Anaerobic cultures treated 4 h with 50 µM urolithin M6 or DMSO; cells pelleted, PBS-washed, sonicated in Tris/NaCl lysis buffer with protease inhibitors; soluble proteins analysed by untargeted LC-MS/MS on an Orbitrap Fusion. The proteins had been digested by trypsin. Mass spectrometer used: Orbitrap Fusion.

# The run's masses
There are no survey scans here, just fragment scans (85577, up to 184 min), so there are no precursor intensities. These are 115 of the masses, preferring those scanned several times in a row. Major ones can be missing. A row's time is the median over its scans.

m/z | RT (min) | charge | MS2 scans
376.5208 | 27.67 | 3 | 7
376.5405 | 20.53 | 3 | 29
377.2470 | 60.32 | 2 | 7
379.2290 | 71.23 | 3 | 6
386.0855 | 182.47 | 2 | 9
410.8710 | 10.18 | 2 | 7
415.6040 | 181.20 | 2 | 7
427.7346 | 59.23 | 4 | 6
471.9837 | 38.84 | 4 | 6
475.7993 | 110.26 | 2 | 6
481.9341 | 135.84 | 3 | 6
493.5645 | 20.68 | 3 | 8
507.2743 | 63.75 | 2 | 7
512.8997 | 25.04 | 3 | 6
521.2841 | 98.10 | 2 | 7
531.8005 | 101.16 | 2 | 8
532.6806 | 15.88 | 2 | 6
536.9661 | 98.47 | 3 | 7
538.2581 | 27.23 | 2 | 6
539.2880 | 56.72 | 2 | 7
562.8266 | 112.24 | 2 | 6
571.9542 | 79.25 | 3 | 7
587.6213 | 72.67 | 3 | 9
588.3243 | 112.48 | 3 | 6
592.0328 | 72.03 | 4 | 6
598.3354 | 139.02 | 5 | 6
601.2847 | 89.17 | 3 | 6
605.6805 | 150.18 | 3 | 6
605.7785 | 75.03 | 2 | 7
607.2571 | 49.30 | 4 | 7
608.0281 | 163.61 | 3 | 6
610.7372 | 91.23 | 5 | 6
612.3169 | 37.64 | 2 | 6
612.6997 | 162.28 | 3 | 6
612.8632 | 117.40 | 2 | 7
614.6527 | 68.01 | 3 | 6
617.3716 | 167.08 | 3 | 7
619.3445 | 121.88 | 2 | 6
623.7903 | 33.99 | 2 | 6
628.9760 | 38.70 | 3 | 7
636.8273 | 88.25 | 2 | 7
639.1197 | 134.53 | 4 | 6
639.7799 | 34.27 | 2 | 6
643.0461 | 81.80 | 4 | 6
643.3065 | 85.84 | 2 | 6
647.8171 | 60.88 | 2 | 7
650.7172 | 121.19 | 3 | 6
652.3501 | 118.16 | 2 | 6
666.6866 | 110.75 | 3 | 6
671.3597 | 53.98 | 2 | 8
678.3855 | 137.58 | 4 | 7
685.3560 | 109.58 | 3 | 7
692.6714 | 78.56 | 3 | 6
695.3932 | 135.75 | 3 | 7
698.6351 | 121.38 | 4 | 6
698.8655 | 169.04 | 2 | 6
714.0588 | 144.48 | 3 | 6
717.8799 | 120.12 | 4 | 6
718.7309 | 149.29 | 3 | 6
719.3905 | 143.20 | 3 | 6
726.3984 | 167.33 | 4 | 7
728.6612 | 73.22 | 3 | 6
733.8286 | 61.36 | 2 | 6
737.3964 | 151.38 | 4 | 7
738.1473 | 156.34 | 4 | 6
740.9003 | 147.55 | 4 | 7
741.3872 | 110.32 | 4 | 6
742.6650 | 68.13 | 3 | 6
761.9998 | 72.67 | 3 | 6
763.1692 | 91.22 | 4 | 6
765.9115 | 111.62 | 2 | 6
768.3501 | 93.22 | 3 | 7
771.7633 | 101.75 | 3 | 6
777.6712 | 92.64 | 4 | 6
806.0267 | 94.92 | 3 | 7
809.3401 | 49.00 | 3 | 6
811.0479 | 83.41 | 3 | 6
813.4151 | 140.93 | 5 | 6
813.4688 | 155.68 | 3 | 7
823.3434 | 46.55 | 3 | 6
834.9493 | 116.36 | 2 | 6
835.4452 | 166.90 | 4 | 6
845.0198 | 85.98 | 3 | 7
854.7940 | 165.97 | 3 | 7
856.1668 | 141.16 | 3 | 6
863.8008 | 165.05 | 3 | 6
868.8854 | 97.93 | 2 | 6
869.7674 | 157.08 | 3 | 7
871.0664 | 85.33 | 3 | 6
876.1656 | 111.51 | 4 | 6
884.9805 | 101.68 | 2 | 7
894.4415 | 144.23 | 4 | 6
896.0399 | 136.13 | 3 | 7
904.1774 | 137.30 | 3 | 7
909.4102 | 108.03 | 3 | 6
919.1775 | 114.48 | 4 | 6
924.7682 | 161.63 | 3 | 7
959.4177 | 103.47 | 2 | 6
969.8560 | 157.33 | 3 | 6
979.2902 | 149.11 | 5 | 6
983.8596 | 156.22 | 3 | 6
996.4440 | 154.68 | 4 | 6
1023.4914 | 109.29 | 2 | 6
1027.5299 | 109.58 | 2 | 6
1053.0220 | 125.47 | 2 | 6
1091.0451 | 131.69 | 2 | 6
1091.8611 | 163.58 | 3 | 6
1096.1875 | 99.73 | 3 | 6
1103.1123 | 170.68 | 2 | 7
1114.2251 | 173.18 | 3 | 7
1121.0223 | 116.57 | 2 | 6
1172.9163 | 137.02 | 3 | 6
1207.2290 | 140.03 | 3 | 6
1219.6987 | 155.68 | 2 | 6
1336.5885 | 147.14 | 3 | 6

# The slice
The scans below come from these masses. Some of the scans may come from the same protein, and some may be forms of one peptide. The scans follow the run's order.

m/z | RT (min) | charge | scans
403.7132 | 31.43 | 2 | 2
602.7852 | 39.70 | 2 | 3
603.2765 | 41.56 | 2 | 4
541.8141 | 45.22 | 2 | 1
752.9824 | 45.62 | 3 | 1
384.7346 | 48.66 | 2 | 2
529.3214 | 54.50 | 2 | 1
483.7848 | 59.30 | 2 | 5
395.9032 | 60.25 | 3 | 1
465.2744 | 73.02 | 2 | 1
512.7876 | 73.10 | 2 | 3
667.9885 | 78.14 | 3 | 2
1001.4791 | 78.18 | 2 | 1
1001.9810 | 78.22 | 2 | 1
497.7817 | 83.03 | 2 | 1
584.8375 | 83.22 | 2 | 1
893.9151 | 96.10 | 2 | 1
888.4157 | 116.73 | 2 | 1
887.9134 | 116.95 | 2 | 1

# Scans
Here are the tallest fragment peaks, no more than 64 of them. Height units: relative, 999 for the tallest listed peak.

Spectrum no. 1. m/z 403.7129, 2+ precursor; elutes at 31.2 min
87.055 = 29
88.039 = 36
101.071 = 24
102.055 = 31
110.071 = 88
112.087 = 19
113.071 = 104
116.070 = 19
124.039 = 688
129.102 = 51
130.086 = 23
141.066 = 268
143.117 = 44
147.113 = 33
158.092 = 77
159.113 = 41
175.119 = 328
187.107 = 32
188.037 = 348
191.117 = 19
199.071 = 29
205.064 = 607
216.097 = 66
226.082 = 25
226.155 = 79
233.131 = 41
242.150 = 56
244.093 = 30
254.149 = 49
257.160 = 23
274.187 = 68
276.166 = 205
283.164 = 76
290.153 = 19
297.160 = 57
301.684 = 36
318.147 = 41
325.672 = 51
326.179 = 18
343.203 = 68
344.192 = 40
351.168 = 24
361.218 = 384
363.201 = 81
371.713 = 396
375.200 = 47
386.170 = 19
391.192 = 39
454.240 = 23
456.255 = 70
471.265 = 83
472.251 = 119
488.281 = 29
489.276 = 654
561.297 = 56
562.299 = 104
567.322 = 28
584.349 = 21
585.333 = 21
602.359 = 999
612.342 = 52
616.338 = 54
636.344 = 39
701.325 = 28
Ion assignments:
m/z 175.119: y1
m/z 274.187: y2
m/z 361.218: y3
m/z 489.276: y4
m/z 602.359: y5
m/z 301.684: y5^2
m/z 375.200: y6^2
m/z 205.064: b2
m/z 318.147: b3
m/z 158.092: y1-NH3
m/z 257.160: y2-NH3
m/z 344.192: y3-NH3
m/z 471.265: y4-H2O
m/z 472.251: y4-NH3
m/z 584.349: y5-H2O
m/z 585.333: y5-NH3
m/z 343.203: y6-CH4SO^2
m/z 141.066: b2-CH4SO
m/z 254.149: b3-CH4SO
m/z 290.153: a3
m/z 371.713: precursor-CH4SO^2
m/z 159.113: int. SV-CO
m/z 187.107: int. SV
m/z 216.097: int. QS
m/z 242.150: int. IQ
m/z 101.071: imm. Q
m/z 112.087: imm. R-NH3
Likeliest peptide: GM[Oxidation]IQSVR (98%)
From: Large ribosomal subunit protein uL30 (rpmD, C0CVG9, [Clostridium] asparagiforme)

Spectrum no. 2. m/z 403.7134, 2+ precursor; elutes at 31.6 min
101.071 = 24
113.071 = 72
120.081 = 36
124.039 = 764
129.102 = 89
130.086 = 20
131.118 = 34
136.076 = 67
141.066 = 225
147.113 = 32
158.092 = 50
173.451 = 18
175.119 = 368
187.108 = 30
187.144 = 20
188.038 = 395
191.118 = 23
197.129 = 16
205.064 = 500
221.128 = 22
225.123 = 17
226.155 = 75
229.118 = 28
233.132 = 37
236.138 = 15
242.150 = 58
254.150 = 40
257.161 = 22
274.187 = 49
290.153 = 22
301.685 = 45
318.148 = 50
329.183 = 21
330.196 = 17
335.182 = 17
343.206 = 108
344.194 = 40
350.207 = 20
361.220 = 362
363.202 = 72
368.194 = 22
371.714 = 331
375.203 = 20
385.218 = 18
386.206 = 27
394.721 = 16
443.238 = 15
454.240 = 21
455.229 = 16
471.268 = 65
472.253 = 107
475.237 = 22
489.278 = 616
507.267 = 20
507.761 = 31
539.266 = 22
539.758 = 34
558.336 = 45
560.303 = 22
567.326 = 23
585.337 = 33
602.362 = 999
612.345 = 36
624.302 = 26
Same precursor as scan 1 and at about the same time. The peaks in common include scan 1's b3, y1, y2, y3, y4, y5, y5^2 and y6^2.
Ion assignments:
m/z 175.119: y1
m/z 274.187: y2
m/z 361.220: y3
m/z 489.278: y4
m/z 602.362: y5
m/z 301.685: y5^2
m/z 375.203: y6^2
m/z 205.064: b2
m/z 318.148: b3
m/z 158.092: y1-NH3
m/z 257.161: y2-NH3
m/z 343.206: y3-H2O
m/z 344.194: y3-NH3
m/z 471.268: y4-H2O
m/z 472.253: y4-NH3
m/z 236.138: y4-H2O^2
m/z 585.337: y5-NH3
m/z 141.066: b2-CH4SO
m/z 254.150: b3-CH4SO
m/z 290.153: a3
m/z 371.714: precursor-CH4SO^2
m/z 187.108: int. SV
m/z 242.150: int. IQ
m/z 329.183: int. IQS
m/z 101.071: imm. Q
Likeliest peptide: GM[Oxidation]IQSVR (95%)
From: Large ribosomal subunit protein uL30 (rpmD, C0CVG9, [Clostridium] asparagiforme)

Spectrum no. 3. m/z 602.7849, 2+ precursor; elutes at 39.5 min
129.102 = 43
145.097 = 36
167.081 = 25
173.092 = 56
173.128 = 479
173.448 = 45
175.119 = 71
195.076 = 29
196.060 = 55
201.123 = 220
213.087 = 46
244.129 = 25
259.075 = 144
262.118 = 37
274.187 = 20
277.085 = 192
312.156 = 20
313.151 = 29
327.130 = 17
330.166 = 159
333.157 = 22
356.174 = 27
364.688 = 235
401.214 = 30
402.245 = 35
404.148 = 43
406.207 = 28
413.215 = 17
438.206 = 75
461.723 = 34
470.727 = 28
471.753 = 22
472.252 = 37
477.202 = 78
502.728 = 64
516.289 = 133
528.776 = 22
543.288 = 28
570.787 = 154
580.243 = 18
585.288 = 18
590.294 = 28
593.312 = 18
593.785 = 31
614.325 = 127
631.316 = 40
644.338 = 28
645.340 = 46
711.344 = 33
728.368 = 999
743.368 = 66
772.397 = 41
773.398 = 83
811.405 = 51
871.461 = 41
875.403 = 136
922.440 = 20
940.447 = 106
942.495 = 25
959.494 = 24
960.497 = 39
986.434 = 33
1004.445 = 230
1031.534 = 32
Ion assignments:
m/z 175.119: y1
m/z 274.187: y2
m/z 402.245: y4
m/z 516.289: y5
m/z 631.316: y6
m/z 728.368: y7
m/z 364.688: y7^2
m/z 875.403: y8
m/z 438.206: y8^2
m/z 1004.445: y9
m/z 502.728: y9^2
m/z 201.123: b2
m/z 330.166: b3
m/z 477.202: b4
m/z 711.344: y7-NH3
m/z 356.174: y7-NH3^2
m/z 811.405: y8-CH4SO
m/z 406.207: y8-CH4SO^2
m/z 940.447: y9-CH4SO
m/z 986.434: y9-H2O
m/z 470.727: y9-CH4SO^2
m/z 312.156: b3-H2O
m/z 173.128: a2
m/z 570.787: precursor-CH4SO^2
m/z 593.785: precursor-H2O^2
m/z 213.087: int. PD
m/z 259.075: int. EM[Oxidation]-H2O
m/z 277.085: int. EM[Oxidation]
m/z 327.130: int. PDN
Likeliest peptide: TVEM[Oxidation]PDNGAVR (99%)
From: Large ribosomal subunit protein uL30 (rpmD, C0CVG9, [Clostridium] asparagiforme)
Likely also present: FNAKEPEAAAR, charge 2, m/z 602.31; its peaks: b2 262.118, b3 333.157, b5 590.294, y6 614.325, y7 743.368, y8 871.461, y9 942.495

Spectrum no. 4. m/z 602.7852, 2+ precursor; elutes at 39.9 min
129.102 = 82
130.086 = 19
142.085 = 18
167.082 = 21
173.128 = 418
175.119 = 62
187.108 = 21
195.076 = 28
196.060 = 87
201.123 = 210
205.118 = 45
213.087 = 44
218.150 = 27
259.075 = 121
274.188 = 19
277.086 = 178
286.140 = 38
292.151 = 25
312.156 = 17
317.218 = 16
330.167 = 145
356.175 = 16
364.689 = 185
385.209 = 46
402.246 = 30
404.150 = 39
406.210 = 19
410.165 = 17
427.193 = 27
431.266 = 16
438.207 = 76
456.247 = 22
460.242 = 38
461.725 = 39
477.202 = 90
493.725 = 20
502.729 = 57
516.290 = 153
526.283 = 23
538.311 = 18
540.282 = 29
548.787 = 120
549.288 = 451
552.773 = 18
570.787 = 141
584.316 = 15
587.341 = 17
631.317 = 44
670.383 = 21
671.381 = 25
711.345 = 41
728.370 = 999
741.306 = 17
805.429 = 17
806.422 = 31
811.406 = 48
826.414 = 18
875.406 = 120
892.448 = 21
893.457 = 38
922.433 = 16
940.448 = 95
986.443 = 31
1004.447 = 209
The same precursor as scan 3 and at about the same time. Shared peaks include that scan's y5, y6, y7, y7^2, y8, y8^2, y9 and y9^2.
Ion assignments:
m/z 175.119: y1
m/z 274.188: y2
m/z 402.246: y4
m/z 516.290: y5
m/z 631.317: y6
m/z 728.370: y7
m/z 364.689: y7^2
m/z 875.406: y8
m/z 438.207: y8^2
m/z 1004.447: y9
m/z 502.729: y9^2
m/z 201.123: b2
m/z 330.167: b3
m/z 477.202: b4
m/z 711.345: y7-NH3
m/z 356.175: y7-NH3^2
m/z 811.406: y8-CH4SO
m/z 406.210: y8-CH4SO^2
m/z 940.448: y9-CH4SO
m/z 986.443: y9-H2O
m/z 493.725: y9-H2O^2
m/z 312.156: b3-H2O
m/z 173.128: a2
m/z 570.787: precursor-CH4SO^2
m/z 213.087: int. PD
m/z 259.075: int. EM[Oxidation]-H2O
m/z 277.086: int. EM[Oxidation]
Likeliest peptide: TVEM[Oxidation]PDNGAVR (99%)
From: Large ribosomal subunit protein uL30 (rpmD, C0CVG9, [Clostridium] asparagiforme)

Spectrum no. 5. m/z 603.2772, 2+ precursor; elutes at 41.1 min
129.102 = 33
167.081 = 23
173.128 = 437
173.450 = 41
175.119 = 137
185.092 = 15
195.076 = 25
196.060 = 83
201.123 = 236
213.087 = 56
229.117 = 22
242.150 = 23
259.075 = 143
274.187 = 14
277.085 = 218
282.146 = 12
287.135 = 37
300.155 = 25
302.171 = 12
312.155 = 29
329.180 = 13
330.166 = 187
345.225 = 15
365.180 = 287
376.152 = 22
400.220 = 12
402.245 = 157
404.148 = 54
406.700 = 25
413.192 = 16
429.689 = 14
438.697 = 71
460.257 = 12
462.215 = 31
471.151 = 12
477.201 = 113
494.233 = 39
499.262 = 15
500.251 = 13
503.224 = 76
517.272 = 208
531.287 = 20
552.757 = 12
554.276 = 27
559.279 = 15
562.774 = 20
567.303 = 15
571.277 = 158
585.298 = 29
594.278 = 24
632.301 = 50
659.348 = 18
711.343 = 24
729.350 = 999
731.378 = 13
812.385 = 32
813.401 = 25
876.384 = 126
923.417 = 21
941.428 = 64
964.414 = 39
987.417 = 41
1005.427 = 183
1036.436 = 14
Compared with scan 4, the neutral mass is about 0.98 Da heavier. Shared peaks include that scan's b2, b3, b4, y1, y2 and y4. Shifted by that mass, divided by the ion's charge: scan 4's y5 to 517.272, y6 to 632.301, y7 to 729.350, y7^2 to 365.180, y8 to 876.384.
Ion assignments:
m/z 175.119: y1
m/z 274.187: y2
m/z 345.225: y3
m/z 402.245: y4
m/z 517.272: y5
m/z 632.301: y6
m/z 729.350: y7
m/z 365.180: y7^2
m/z 876.384: y8
m/z 438.697: y8^2
m/z 1005.427: y9
m/z 552.757: y10^2
m/z 201.123: b2
m/z 330.166: b3
m/z 477.201: b4
m/z 500.251: y5-NH3
m/z 711.343: y7-H2O
m/z 812.385: y8-CH4SO
m/z 406.700: y8-CH4SO^2
m/z 429.689: y8-H2O^2
m/z 941.428: y9-CH4SO
m/z 987.417: y9-H2O
m/z 312.155: b3-H2O
m/z 173.128: a2
m/z 302.171: a3
m/z 571.277: precursor-CH4SO^2
m/z 185.092: int. PD-CO
m/z 213.087: int. PD
m/z 229.117: int. VE
m/z 259.075: int. EM[Oxidation]-H2O
m/z 277.085: int. EM[Oxidation]
m/z 376.152: int. VEM[Oxidation]
Likeliest peptide: TVEM[Oxidation]PDN[Deamidated]GAVR (99%)
From: Large ribosomal subunit protein uL30 (rpmD, C0CVG9, [Clostridium] asparagiforme)

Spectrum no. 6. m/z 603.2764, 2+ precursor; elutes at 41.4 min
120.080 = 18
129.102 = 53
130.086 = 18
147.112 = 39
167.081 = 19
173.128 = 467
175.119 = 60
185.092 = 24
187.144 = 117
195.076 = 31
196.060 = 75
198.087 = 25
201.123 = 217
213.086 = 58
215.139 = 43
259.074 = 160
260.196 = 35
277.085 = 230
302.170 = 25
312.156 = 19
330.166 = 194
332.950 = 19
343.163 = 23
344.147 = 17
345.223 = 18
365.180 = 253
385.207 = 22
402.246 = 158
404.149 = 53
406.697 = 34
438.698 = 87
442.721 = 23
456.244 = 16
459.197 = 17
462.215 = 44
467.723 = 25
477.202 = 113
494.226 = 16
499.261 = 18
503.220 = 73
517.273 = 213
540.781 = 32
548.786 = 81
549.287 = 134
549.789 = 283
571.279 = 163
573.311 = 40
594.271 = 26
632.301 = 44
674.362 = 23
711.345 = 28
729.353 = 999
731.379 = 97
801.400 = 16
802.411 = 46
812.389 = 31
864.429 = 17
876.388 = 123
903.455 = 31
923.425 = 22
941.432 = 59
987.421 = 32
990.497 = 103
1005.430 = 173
The same precursor as scan 5 and at about the same time. The peaks in common include that scan's y4, y5, y6, y7, y7^2, y8, y8^2 and y9.
Ion assignments:
m/z 175.119: y1
m/z 345.223: y3
m/z 402.246: y4
m/z 517.273: y5
m/z 632.301: y6
m/z 729.353: y7
m/z 365.180: y7^2
m/z 876.388: y8
m/z 438.698: y8^2
m/z 1005.430: y9
m/z 503.220: y9^2
m/z 201.123: b2
m/z 330.166: b3
m/z 477.202: b4
m/z 711.345: y7-H2O
m/z 812.389: y8-CH4SO
m/z 406.697: y8-CH4SO^2
m/z 941.432: y9-CH4SO
m/z 987.421: y9-H2O
m/z 312.156: b3-H2O
m/z 173.128: a2
m/z 302.170: a3
m/z 571.279: precursor-CH4SO^2
m/z 594.271: precursor-H2O^2
m/z 185.092: int. PD-CO
m/z 213.086: int. PD
m/z 259.074: int. EM[Oxidation]-H2O
m/z 277.085: int. EM[Oxidation]
m/z 343.163: int. N[Deamidated]GAV
Likeliest peptide: TVEM[Oxidation]PDN[Deamidated]GAVR (99%)
From: Large ribosomal subunit protein uL30 (rpmD, C0CVG9, [Clostridium] asparagiforme)

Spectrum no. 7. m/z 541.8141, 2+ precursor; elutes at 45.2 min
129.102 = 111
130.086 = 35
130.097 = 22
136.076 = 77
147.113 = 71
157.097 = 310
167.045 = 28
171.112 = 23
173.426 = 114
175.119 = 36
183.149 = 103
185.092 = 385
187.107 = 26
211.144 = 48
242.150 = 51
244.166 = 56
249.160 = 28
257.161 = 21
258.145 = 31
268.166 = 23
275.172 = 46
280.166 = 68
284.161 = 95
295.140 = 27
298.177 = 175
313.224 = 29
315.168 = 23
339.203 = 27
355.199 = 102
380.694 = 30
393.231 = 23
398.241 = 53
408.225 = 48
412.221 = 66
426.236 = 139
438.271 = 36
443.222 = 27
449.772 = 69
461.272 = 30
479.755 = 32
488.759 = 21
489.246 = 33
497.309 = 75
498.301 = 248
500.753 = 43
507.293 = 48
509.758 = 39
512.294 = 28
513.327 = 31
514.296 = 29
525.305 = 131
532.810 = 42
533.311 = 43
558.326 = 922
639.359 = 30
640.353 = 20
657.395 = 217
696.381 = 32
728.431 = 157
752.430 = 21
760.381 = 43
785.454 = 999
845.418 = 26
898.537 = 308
Ion assignments:
m/z 147.113: y1
m/z 275.172: y2
m/z 461.272: y3
m/z 558.326: y4
m/z 657.395: y5
m/z 728.431: y6
m/z 785.454: y7
m/z 393.231: y7^2
m/z 898.537: y8
m/z 449.772: y8^2
m/z 498.301: y9^2
m/z 185.092: b2
m/z 298.177: b3
m/z 355.199: b4
m/z 426.236: b5
m/z 525.305: b6
m/z 129.102: y1-H2O
m/z 130.086: y1-NH3
m/z 257.161: y2-H2O
m/z 258.145: y2-NH3
m/z 280.166: b3-H2O
m/z 408.225: b5-H2O
m/z 507.293: b6-H2O
m/z 157.097: a2
m/z 398.241: a5
m/z 497.309: a6
m/z 532.810: precursor-H2O^2
m/z 171.112: int. IG
m/z 183.149: int. PI-CO
m/z 211.144: int. PI
m/z 242.150: int. IGA
m/z 268.166: int. PIG
m/z 284.161: int. PK[Carboxymethyl]
m/z 315.168: int. K[Carboxymethyl]Q
m/z 339.203: int. PIGA
m/z 412.221: int. PK[Carboxymethyl]Q
m/z 438.271: int. PIGAV
m/z 533.311: precursor-H2O^2 M+1
Likeliest peptide: SPIGAVPK[Carboxymethyl]QK (75%); something unlisted (25%)
From: Large ribosomal subunit protein uL30 (rpmD, C0CVG9, [Clostridium] asparagiforme), if the peptide is right

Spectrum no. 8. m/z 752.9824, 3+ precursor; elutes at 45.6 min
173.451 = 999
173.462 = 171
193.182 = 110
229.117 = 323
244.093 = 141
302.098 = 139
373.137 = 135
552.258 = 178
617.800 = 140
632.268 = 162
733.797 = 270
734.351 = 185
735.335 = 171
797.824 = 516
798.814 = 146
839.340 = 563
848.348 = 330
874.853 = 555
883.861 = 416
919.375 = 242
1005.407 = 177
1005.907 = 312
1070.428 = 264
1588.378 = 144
Ion assignments: no ion series assigned
Likeliest peptide: no confident match

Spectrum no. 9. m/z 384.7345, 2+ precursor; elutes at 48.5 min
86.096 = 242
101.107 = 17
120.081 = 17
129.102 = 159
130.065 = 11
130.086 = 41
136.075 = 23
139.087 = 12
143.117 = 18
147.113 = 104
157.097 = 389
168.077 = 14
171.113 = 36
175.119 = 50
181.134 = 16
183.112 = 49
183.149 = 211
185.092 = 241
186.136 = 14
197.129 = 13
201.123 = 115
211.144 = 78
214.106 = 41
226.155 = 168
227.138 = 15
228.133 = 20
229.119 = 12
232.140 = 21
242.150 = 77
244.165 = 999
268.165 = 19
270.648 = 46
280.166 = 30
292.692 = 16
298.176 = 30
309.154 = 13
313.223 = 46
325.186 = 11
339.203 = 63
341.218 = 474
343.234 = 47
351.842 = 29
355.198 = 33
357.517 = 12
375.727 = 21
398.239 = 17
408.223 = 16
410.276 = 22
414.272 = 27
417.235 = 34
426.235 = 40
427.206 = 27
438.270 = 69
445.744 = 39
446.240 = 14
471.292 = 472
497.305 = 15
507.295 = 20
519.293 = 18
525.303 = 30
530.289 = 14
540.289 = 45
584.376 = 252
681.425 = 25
Ion assignments:
m/z 147.113: y1
m/z 244.165: y2
m/z 343.234: y3
m/z 414.272: y4
m/z 471.292: y5
m/z 584.376: y6
m/z 292.692: y6^2
m/z 681.425: y7
m/z 341.218: y7^2
m/z 185.092: b2
m/z 298.176: b3
m/z 355.198: b4
m/z 426.235: b5
m/z 525.303: b6
m/z 129.102: y1-H2O
m/z 130.086: y1-NH3
m/z 226.155: y2-H2O
m/z 227.138: y2-NH3
m/z 280.166: b3-H2O
m/z 408.223: b5-H2O
m/z 507.295: b6-H2O
m/z 157.097: a2
m/z 398.239: a5
m/z 497.305: a6
m/z 375.727: precursor-H2O^2
m/z 143.117: int. IG-CO
m/z 171.113: int. IG
m/z 183.149: int. PI-CO
m/z 197.129: int. VP
m/z 211.144: int. PI
m/z 228.133: int. GAV
m/z 242.150: int. IGA
m/z 268.165: int. PIG
m/z 325.186: int. GAVP
m/z 339.203: int. PIGA
m/z 438.270: int. PIGAV
m/z 86.096: imm. L/I
m/z 101.107: imm. K
Likeliest peptide: SPIGAVPK (99%)
From: Large ribosomal subunit protein uL30 (rpmD, C0CVG9, [Clostridium] asparagiforme)

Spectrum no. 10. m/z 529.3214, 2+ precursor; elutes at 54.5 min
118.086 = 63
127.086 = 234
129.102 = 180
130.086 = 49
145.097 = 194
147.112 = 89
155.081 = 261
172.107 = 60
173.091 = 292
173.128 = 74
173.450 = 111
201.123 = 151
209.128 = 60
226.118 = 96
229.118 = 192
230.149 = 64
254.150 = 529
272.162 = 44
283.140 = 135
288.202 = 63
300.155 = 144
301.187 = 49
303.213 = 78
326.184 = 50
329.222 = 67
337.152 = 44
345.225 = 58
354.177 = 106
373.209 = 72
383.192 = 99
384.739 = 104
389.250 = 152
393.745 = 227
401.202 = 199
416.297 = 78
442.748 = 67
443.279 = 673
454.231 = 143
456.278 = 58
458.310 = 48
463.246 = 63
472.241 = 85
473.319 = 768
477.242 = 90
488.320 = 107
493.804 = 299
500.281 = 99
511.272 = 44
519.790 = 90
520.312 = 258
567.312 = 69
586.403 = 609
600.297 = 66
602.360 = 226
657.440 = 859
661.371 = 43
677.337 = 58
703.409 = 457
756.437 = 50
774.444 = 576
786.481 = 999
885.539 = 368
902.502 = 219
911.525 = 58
Ion assignments:
m/z 147.112: y1
m/z 303.213: y2
m/z 416.297: y3
m/z 473.319: y4
m/z 586.403: y5
m/z 657.440: y6
m/z 329.222: y6^2
m/z 786.481: y7
m/z 393.745: y7^2
m/z 443.279: y8^2
m/z 493.804: y9^2
m/z 173.091: b2
m/z 272.162: b3
m/z 401.202: b4
m/z 472.241: b5
m/z 911.525: b9
m/z 129.102: y1-H2O
m/z 130.086: y1-NH3
m/z 384.739: y7-H2O^2
m/z 155.081: b2-H2O
m/z 254.150: b3-H2O
m/z 383.192: b4-H2O
m/z 454.231: b5-H2O
m/z 567.312: b6-H2O
m/z 145.097: a2
m/z 373.209: a4
m/z 520.312: precursor-H2O^2
m/z 173.128: int. TV-CO
m/z 201.123: int. TV
m/z 229.118: int. VE
m/z 300.155: int. VEA
Likeliest peptide: ATVEALGLRK (99%)
From: Large ribosomal subunit protein uL30 (rpmD, C0CVG9, [Clostridium] asparagiforme)
Likely also present: GPQATNVTRI, charge 2, m/z 528.79; its peaks: b3 283.140, y2 288.202, b4 354.177, y3 389.250, y4 488.320, y5 602.360, y6 703.409, y7 774.444, y8 902.502

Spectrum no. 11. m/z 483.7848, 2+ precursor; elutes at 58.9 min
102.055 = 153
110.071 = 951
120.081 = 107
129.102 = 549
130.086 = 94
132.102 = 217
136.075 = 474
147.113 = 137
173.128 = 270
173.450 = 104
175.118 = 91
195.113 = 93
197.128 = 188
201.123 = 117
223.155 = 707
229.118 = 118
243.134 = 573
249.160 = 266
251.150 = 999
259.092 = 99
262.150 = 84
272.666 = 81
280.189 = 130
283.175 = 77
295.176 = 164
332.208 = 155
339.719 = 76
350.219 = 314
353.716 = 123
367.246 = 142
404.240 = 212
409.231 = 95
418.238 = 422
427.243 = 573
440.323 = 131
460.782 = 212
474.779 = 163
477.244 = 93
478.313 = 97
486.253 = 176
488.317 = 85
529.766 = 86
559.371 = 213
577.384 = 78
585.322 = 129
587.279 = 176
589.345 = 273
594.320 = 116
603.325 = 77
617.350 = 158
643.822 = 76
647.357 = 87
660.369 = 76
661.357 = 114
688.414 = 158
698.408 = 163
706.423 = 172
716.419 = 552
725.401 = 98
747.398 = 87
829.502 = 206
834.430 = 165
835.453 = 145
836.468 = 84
Ion assignments:
m/z 132.102: y1
m/z 617.350: y5
m/z 716.419: y6
m/z 829.502: y7
m/z 251.150: b2
m/z 350.219: b3
m/z 478.313: b4
m/z 577.384: b5
m/z 706.423: b6
m/z 353.716: b6^2
m/z 418.238: b7^2
m/z 243.134: y2-H2O
m/z 698.408: y6-H2O
m/z 332.208: b3-H2O
m/z 559.371: b5-H2O
m/z 280.189: b5-H2O^2
m/z 688.414: b6-H2O
m/z 409.231: b7-H2O^2
m/z 223.155: a2
m/z 474.779: precursor-H2O^2
m/z 201.123: int. VE-CO
m/z 229.118: int. VE
m/z 259.092: int. EE
m/z 440.323: int. LVKV
m/z 486.253: int. KVEE
m/z 102.055: imm. E
m/z 110.071: imm. H
Likeliest peptide: HLVKVEEI (99%)
From: Large ribosomal subunit protein uL30 (rpmD, C0CVG9, [Clostridium] asparagiforme)

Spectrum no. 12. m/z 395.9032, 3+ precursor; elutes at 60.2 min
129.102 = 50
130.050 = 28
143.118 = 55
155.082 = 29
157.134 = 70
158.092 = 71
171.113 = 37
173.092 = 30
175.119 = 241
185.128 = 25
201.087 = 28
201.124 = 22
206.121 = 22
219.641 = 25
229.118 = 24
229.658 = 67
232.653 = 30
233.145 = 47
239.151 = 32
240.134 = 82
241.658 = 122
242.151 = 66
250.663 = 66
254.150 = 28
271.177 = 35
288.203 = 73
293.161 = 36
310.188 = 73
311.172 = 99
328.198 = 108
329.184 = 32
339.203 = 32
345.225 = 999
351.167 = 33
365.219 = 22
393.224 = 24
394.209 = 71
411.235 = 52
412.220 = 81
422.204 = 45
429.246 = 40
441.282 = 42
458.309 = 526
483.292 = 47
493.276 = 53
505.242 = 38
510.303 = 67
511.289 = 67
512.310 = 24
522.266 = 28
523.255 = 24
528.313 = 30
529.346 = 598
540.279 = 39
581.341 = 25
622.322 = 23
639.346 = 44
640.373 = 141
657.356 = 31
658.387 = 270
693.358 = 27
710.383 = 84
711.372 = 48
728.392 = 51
Ion assignments:
m/z 175.119: y1
m/z 288.203: y2
m/z 345.225: y3
m/z 458.309: y4
m/z 229.658: y4^2
m/z 529.346: y5
m/z 658.387: y6
m/z 328.198: b3
m/z 429.246: b4
m/z 528.313: b5
m/z 657.356: b6
m/z 329.184: b6^2
m/z 728.392: b7
m/z 158.092: y1-NH3
m/z 271.177: y2-NH3
m/z 441.282: y4-NH3
m/z 640.373: y6-H2O
m/z 239.151: b2-H2O
m/z 240.134: b2-NH3
m/z 310.188: b3-H2O
m/z 311.172: b3-NH3
m/z 411.235: b4-H2O
m/z 412.220: b4-NH3
m/z 206.121: b4-H2O^2
m/z 510.303: b5-H2O
m/z 511.289: b5-NH3
m/z 639.346: b6-H2O
m/z 710.383: b7-H2O
m/z 711.372: b7-NH3
m/z 143.118: int. LG-CO
m/z 155.082: int. AT-H2O
m/z 157.134: int. AL-CO
m/z 171.113: int. LG
m/z 173.092: int. AT
m/z 185.128: int. AL
m/z 201.087: int. EA
m/z 201.124: int. TV
m/z 229.118: int. VE
m/z 242.151: int. ALG
Likeliest peptide: QKATVEALGLR (99%)
From: Large ribosomal subunit protein uL30 (rpmD, C0CVG9, [Clostridium] asparagiforme)

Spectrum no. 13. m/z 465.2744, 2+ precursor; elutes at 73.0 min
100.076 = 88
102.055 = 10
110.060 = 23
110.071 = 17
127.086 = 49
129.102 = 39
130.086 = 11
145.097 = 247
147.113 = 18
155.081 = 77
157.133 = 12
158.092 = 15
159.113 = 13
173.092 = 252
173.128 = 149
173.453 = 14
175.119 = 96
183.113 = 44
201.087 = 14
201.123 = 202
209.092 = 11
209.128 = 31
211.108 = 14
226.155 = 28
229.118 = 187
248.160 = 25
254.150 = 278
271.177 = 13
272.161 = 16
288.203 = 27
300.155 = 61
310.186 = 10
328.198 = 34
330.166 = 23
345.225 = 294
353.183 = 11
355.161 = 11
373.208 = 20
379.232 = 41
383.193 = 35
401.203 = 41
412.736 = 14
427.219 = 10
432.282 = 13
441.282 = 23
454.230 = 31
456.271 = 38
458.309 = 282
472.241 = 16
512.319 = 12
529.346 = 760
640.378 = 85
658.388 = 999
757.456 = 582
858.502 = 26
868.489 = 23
Relative to scan 10, this peptide measures about 128.09 Da lighter. The peaks in common include scan 10's b2, b3, b4 and b5. Moved by the same mass: scan 10's y2 to 175.119 (y1 here), y3 to 288.203 (y2 here), y4 to 345.225 (y3 here), y5 to 458.309 (y4 here), y6 to 529.346 (y5 here).
Ion assignments:
m/z 175.119: y1
m/z 288.203: y2
m/z 345.225: y3
m/z 458.309: y4
m/z 529.346: y5
m/z 658.388: y6
m/z 757.456: y7
m/z 379.232: y7^2
m/z 858.502: y8
m/z 173.092: b2
m/z 272.161: b3
m/z 401.203: b4
m/z 472.241: b5
m/z 158.092: y1-NH3
m/z 271.177: y2-NH3
m/z 328.198: y3-NH3
m/z 441.282: y4-NH3
m/z 512.319: y5-NH3
m/z 640.378: y6-H2O
m/z 155.081: b2-H2O
m/z 254.150: b3-H2O
m/z 383.193: b4-H2O
m/z 454.230: b5-H2O
m/z 145.097: a2
m/z 373.208: a4
m/z 456.271: precursor-H2O^2
m/z 173.128: int. TV-CO
m/z 183.113: int. TV-H2O
m/z 201.087: int. EA
m/z 201.123: int. TV
m/z 211.108: int. VE-H2O
m/z 229.118: int. VE
m/z 300.155: int. VEA
m/z 330.166: int. TVE
m/z 102.055: imm. E
Likeliest peptide: ATVEALGLR (99%)
From: Large ribosomal subunit protein uL30 (rpmD, C0CVG9, [Clostridium] asparagiforme)

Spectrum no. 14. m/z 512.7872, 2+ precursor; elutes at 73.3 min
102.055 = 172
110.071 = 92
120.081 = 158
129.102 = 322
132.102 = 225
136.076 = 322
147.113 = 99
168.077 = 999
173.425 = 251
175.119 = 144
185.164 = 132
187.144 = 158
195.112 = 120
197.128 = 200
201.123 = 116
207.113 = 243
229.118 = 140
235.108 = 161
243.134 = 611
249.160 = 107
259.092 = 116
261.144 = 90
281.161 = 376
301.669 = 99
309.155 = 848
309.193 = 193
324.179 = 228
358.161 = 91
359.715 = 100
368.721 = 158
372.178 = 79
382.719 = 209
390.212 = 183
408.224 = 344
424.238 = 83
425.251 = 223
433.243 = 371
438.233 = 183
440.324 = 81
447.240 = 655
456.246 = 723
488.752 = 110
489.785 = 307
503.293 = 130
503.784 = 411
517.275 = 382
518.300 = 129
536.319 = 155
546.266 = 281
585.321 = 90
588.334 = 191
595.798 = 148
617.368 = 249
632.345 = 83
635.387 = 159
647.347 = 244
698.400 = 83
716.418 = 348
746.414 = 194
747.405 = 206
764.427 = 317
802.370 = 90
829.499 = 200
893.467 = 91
Ion assignments: no ion series assigned
Likeliest peptide: no peptide assigned

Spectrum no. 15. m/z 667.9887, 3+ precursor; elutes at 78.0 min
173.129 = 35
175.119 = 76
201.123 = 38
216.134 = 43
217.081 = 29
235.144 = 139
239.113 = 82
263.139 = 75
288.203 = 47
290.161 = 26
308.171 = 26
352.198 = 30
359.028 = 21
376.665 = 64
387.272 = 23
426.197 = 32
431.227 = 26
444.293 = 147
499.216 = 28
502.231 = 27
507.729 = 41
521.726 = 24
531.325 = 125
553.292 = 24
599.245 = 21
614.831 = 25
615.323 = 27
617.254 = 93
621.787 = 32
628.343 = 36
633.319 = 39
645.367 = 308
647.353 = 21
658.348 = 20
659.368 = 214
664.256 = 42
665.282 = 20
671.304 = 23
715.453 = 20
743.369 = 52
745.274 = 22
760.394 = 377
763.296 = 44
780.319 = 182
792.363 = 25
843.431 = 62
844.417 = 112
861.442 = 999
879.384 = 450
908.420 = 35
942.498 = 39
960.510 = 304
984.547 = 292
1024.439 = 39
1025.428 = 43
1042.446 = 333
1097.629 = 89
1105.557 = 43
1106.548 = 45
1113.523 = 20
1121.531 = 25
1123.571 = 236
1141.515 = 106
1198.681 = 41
Ion assignments:
m/z 175.119: y1
m/z 288.203: y2
m/z 387.272: y3
m/z 444.293: y4
m/z 531.325: y5
m/z 645.367: y6
m/z 760.394: y7
m/z 861.442: y8
m/z 431.227: y8^2
m/z 960.510: y9
m/z 1123.571: y10
m/z 216.134: b2
m/z 502.231: b5
m/z 617.254: b6
m/z 780.319: b7
m/z 879.384: b8
m/z 1042.446: b9
m/z 521.726: b9^2
m/z 1141.515: b10
m/z 621.787: b11^2
m/z 628.343: y6-NH3
m/z 743.369: y7-NH3
m/z 843.431: y8-H2O
m/z 844.417: y8-NH3
m/z 942.498: y9-H2O
m/z 1105.557: y10-H2O
m/z 1106.548: y10-NH3
m/z 599.245: b6-H2O
m/z 763.296: b7-NH3
m/z 1024.439: b9-H2O
m/z 1025.428: b9-NH3
m/z 1113.523: a10
m/z 173.129: int. VT-CO
m/z 201.123: int. VT
m/z 217.081: int. TD
m/z 235.144: int. YV-CO
m/z 263.139: int. YV
Likeliest peptide: SKDGNDYVYVTDNSGVIR (99%)
From: Glucan-binding YG repeat protein (ABID13_002358, A0ABV2FXF9, Enterocloster citroniae)
Likely also present: HTIPGDLNLVTR, charge 2, m/z 668.37; its peaks: b2 239.113, b3 352.198, y9 984.547, y10 1097.629, y11 1198.681

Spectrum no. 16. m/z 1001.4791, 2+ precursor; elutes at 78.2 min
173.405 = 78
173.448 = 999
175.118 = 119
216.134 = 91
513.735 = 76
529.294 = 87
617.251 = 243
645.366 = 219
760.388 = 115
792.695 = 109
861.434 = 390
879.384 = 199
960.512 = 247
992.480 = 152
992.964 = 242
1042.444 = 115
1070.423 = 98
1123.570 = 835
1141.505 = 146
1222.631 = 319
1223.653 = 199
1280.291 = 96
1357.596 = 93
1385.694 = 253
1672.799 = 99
The same neutral mass as scan 15, at another charge and at about the same time. Shared peaks include scan 15's b9, b10, y1, y6, y7, y8, y9 and y10.
Ion assignments:
m/z 175.118: y1
m/z 645.366: y6
m/z 760.388: y7
m/z 861.434: y8
m/z 960.512: y9
m/z 1123.570: y10
m/z 1222.631: y11
m/z 1385.694: y12
m/z 216.134: b2
m/z 617.251: b6
m/z 879.384: b8
m/z 1042.444: b9
m/z 1141.505: b10
m/z 1357.596: b12
m/z 992.480: precursor-H2O^2
m/z 992.964: precursor-NH3^2
Likeliest peptide: SKDGNDYVYVTDNSGVIR (99%)
From: Glucan-binding YG repeat protein (ABID13_002358, A0ABV2FXF9, Enterocloster citroniae)

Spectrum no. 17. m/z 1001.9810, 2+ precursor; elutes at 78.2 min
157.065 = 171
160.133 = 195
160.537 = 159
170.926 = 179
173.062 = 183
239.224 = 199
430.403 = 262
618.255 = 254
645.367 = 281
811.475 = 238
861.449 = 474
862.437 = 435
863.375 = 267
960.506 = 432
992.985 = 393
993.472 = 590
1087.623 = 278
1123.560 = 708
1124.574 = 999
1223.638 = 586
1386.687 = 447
Ion assignments:
m/z 645.367: y6
m/z 861.449: y8
m/z 960.506: y9
m/z 1123.560: y10
m/z 992.985: precursor-NH3^2
Likeliest peptide: SKDGNDYVYVTDNSGVIR picked at isotope +1 (60%); something unlisted (40%)
From: Glucan-binding YG repeat protein (ABID13_002358, A0ABV2FXF9, Enterocloster citroniae), if the peptide is right

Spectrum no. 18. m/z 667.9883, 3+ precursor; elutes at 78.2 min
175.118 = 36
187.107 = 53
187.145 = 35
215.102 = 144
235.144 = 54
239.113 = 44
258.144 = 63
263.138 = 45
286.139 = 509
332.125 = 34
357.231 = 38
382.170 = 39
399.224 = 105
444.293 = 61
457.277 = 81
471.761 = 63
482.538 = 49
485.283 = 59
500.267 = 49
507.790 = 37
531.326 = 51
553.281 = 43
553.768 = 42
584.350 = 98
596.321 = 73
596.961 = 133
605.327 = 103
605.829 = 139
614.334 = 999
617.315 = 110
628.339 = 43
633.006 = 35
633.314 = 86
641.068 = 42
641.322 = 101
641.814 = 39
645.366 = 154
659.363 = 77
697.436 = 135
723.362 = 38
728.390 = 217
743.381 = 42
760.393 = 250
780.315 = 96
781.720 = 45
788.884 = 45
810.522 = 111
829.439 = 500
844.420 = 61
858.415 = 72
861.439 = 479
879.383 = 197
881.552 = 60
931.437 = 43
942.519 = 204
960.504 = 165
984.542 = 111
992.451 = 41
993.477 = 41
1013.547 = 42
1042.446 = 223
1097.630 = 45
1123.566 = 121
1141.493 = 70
The same neutral mass as scan 16, at another charge and at about the same time. Shared peaks include scan 16's b8, b9, y1, y6, y7, y8, y9 and y10.
Ion assignments:
m/z 175.118: y1
m/z 444.293: y4
m/z 531.326: y5
m/z 645.366: y6
m/z 760.393: y7
m/z 861.439: y8
m/z 960.504: y9
m/z 1123.566: y10
m/z 780.315: b7
m/z 879.383: b8
m/z 1042.446: b9
m/z 628.339: y6-NH3
m/z 844.420: y8-NH3
m/z 553.281: y10-H2O^2
m/z 553.768: y10-NH3^2
Likeliest peptide: SKDGNDYVYVTDNSGVIR (99%)
From: Glucan-binding YG repeat protein (ABID13_002358, A0ABV2FXF9, Enterocloster citroniae)

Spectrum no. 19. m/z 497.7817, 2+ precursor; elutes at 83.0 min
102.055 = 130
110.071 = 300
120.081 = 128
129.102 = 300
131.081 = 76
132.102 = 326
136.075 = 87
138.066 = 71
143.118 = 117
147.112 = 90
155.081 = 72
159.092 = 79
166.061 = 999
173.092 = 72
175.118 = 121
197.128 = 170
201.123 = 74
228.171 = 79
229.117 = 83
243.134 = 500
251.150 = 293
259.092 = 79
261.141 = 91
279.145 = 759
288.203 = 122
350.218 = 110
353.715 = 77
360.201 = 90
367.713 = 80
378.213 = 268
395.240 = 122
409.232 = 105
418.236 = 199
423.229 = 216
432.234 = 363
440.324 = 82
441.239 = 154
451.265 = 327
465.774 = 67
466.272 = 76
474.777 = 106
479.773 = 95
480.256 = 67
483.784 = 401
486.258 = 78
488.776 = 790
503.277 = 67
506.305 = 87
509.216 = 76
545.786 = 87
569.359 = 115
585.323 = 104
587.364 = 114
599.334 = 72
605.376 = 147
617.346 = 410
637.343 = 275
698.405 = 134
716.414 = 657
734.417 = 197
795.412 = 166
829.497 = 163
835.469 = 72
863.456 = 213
Against scan 11, the neutral mass is about 27.99 Da heavier. Recurring here: that scan's y1, y5, y6 and y7. Shifted by that mass: scan 11's b2 to 279.145, b3 to 378.213, b4 to 506.305, b5 to 605.376, b6 to 734.417.
Ion assignments:
m/z 132.102: y1
m/z 261.141: y2
m/z 617.346: y5
m/z 716.414: y6
m/z 829.497: y7
m/z 166.061: b1
m/z 279.145: b2
m/z 378.213: b3
m/z 506.305: b4
m/z 605.376: b5
m/z 734.417: b6
m/z 367.713: b6^2
m/z 863.456: b7
m/z 432.234: b7^2
m/z 243.134: y2-H2O
m/z 599.334: y5-H2O
m/z 698.405: y6-H2O
m/z 360.201: b3-H2O
m/z 587.364: b5-H2O
m/z 423.229: b7-H2O^2
m/z 138.066: a1
m/z 251.150: a2
m/z 350.218: a3
m/z 835.469: a7
m/z 488.776: precursor-H2O^2
m/z 201.123: int. VE-CO
m/z 228.171: int. VK
m/z 229.117: int. VE
m/z 259.092: int. EE
m/z 440.324: int. LVKV
m/z 486.258: int. KVEE
m/z 102.055: imm. E
m/z 110.071: imm. H
Likeliest peptide: [Formyl]-HLVKVEEI (85%); something unlisted (15%)
From: Large ribosomal subunit protein uL30 (rpmD, C0CVG9, [Clostridium] asparagiforme)

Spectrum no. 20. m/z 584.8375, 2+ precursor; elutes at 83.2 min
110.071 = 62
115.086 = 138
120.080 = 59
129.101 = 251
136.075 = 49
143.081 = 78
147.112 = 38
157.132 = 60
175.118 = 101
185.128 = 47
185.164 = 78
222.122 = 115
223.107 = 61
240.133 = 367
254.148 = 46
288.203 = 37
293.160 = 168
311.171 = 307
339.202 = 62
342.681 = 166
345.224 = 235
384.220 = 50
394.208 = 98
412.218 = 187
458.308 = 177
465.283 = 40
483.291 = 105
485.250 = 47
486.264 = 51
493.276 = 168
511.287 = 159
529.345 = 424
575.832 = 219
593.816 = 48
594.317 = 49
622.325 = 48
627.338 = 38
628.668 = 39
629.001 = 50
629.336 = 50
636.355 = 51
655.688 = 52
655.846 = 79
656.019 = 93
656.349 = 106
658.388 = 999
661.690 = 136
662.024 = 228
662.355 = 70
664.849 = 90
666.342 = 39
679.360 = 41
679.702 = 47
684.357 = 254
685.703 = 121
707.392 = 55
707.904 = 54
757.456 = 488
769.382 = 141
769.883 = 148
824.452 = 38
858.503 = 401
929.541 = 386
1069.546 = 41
Relative to scan 12, this peptide measures about 17.03 Da lighter. The peaks in common include that scan's y1, y2, y3, y4, y5 and y6. Moved by the same mass: that scan's b3 to 311.171, b4 to 412.218, b5 to 511.287.
Ion assignments:
m/z 175.118: y1
m/z 288.203: y2
m/z 345.224: y3
m/z 458.308: y4
m/z 529.345: y5
m/z 658.388: y6
m/z 757.456: y7
m/z 858.503: y8
m/z 929.541: y9
m/z 240.133: b2
m/z 311.171: b3
m/z 412.218: b4
m/z 511.287: b5
m/z 824.452: b8
m/z 222.122: b2-H2O
m/z 223.107: b2-NH3
m/z 293.160: b3-H2O
m/z 394.208: b4-H2O
m/z 493.276: b5-H2O
m/z 384.220: a4
m/z 483.291: a5
m/z 575.832: precursor-H2O^2
m/z 157.132: int. AL-CO
m/z 185.128: int. AL
Likeliest peptide: [Gln->pyro-Glu]-QKATVEALGLR (99%)
From: Large ribosomal subunit protein uL30 (rpmD, C0CVG9, [Clostridium] asparagiforme)

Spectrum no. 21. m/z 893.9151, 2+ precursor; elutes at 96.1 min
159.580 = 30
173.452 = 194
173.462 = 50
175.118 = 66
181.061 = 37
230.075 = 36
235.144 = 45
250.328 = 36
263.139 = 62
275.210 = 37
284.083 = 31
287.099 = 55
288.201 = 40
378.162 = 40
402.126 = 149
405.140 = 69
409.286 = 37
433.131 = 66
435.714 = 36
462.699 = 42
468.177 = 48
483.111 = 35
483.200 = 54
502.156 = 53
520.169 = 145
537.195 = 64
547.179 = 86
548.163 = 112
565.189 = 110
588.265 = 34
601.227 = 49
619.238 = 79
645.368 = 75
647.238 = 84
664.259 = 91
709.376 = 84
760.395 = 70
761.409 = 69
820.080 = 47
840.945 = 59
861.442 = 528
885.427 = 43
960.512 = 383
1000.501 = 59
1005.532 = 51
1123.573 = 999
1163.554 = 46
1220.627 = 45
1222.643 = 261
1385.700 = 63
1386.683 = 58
Relative to scan 18, the neutral mass is about 215.13 Da lighter. Recurring here: that scan's y1, y6, y7, y8, y9 and y10. Shifted by that mass: scan 18's b7 to 565.189 (b5 here), b8 to 664.259 (b6 here).
Ion assignments:
m/z 175.118: y1
m/z 288.201: y2
m/z 645.368: y6
m/z 760.395: y7
m/z 861.442: y8
m/z 960.512: y9
m/z 1123.573: y10
m/z 1222.643: y11
m/z 1385.700: y12
m/z 287.099: b3
m/z 402.126: b4
m/z 565.189: b5
m/z 664.259: b6
m/z 547.179: b5-H2O
m/z 548.163: b5-NH3
m/z 647.238: b6-NH3
m/z 537.195: a5
m/z 230.075: int. ND
m/z 235.144: int. YV-CO
m/z 263.139: int. YV
Likeliest peptide: DGNDYVYVTDNSGVIR (99%)
From: Glucan-binding YG repeat protein (ABID13_002358, A0ABV2FXF9, Enterocloster citroniae)

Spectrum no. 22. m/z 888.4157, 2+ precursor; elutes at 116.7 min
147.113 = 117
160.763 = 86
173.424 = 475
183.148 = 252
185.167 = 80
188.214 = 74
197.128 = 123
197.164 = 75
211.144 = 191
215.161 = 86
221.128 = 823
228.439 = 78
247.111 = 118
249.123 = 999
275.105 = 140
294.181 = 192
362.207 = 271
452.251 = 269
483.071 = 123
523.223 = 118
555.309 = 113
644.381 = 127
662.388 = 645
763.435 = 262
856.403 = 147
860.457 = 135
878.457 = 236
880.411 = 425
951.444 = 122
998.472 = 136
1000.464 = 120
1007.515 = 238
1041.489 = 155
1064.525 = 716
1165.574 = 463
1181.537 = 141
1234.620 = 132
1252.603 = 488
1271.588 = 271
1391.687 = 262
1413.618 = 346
Ion assignments:
m/z 147.113: y1
m/z 294.181: y2
m/z 452.251: y4
m/z 662.388: y6
m/z 763.435: y7
m/z 878.457: y8
m/z 1007.515: y9
m/z 1064.525: y10
m/z 1165.574: y11
m/z 1252.603: y12
m/z 1413.618: y13
m/z 249.123: b2
m/z 362.207: b3
m/z 523.223: b4
m/z 644.381: y6-H2O
m/z 860.457: y8-H2O
m/z 221.128: a2
m/z 183.148: int. PL-CO
m/z 211.144: int. PL
m/z 247.111: int. LC[+58.0055]-CO
m/z 275.105: int. LC[+58.0055]
Likeliest peptide: TFLC[+58.0055]STGEDTPLGTFK picked at isotope +1 (90%)
From: L,D-transpeptidase family protein (ABID13_002937, A0AA41K584, Enterocloster citroniae)

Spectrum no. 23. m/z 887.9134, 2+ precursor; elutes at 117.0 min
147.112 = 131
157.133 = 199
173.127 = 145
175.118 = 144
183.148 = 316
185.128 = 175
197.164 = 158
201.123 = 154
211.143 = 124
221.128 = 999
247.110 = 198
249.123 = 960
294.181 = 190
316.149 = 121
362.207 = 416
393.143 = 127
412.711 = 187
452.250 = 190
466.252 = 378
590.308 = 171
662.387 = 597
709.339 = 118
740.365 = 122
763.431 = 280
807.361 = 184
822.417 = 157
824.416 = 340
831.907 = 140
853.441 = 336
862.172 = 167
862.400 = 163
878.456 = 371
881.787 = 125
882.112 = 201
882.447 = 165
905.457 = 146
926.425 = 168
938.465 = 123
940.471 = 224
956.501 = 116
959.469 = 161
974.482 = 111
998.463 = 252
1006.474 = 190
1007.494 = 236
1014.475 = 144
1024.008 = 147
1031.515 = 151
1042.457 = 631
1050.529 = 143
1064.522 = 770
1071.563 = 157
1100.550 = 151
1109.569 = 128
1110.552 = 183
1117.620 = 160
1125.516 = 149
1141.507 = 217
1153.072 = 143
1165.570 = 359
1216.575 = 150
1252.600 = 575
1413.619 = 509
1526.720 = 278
Ion assignments:
m/z 147.112: y1
m/z 294.181: y2
m/z 452.250: y4
m/z 662.387: y6
m/z 763.431: y7
m/z 878.456: y8
m/z 1007.494: y9
m/z 1064.522: y10
m/z 1165.570: y11
m/z 1252.600: y12
m/z 1413.619: y13
m/z 249.123: b2
m/z 362.207: b3
m/z 221.128: a2
m/z 183.148: int. PL-CO
m/z 211.143: int. PL
Likeliest peptide: TFLC[+58.0055]STGEDTPLGTFK (90%)
From: L,D-transpeptidase family protein (ABID13_002937, A0AA41K584, Enterocloster citroniae)

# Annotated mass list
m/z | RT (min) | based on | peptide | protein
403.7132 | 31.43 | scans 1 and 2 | GM[Oxidation]IQSVR | rpmD
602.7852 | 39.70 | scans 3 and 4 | TVEM[Oxidation]PDNGAVR | rpmD
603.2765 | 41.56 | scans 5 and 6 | TVEM[Oxidation]PDN[Deamidated]GAVR | rpmD
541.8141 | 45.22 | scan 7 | SPIGAVPK[Carboxymethyl]QK (uncertain) | rpmD, if the peptide is right
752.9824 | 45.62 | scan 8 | unlabelled | -
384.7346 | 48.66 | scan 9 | SPIGAVPK | rpmD
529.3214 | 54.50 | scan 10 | ATVEALGLRK | rpmD
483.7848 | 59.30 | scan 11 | HLVKVEEI | rpmD
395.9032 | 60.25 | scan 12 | QKATVEALGLR | rpmD
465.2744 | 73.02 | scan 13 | ATVEALGLR | rpmD
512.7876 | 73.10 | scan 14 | unlabelled | -
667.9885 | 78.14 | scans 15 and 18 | SKDGNDYVYVTDNSGVIR | Glucan-binding YG repeat protein (A0ABV2FXF9)
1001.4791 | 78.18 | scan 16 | SKDGNDYVYVTDNSGVIR | Glucan-binding YG repeat protein (A0ABV2FXF9)
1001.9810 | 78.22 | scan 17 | SKDGNDYVYVTDNSGVIR picked at isotope +1 (uncertain) | Glucan-binding YG repeat protein (A0ABV2FXF9), if the peptide is right
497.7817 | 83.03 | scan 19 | [Formyl]-HLVKVEEI | rpmD
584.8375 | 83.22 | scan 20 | [Gln->pyro-Glu]-QKATVEALGLR | rpmD
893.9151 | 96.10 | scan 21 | DGNDYVYVTDNSGVIR | Glucan-binding YG repeat protein (A0ABV2FXF9)
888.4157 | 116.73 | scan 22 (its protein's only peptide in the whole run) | TFLC[+58.0055]STGEDTPLGTFK picked at isotope +1 | L,D-transpeptidase family protein (A0AA41K584) (rests on one peptide)
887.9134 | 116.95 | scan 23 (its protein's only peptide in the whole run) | TFLC[+58.0055]STGEDTPLGTFK | L,D-transpeptidase family protein (A0AA41K584) (rests on one peptide)

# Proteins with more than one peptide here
- Scans 1, 2, 3, 4, 5, 6, 9, 10, 11, 12, 13, 19 and 20: 7 peptides of Large ribosomal subunit protein uL30 (rpmD, C0CVG9, [Clostridium] asparagiforme). These scans cover residues 12-31 and 35-60 of its 60 residues. Scan 7 may belong here too.
- Scans 15, 16, 18 and 21: 2 peptides of Glucan-binding YG repeat protein (ABID13_002358, A0ABV2FXF9, Enterocloster citroniae). These scans cover residues 546-563 of its 569 residues. Scan 17 may belong here too.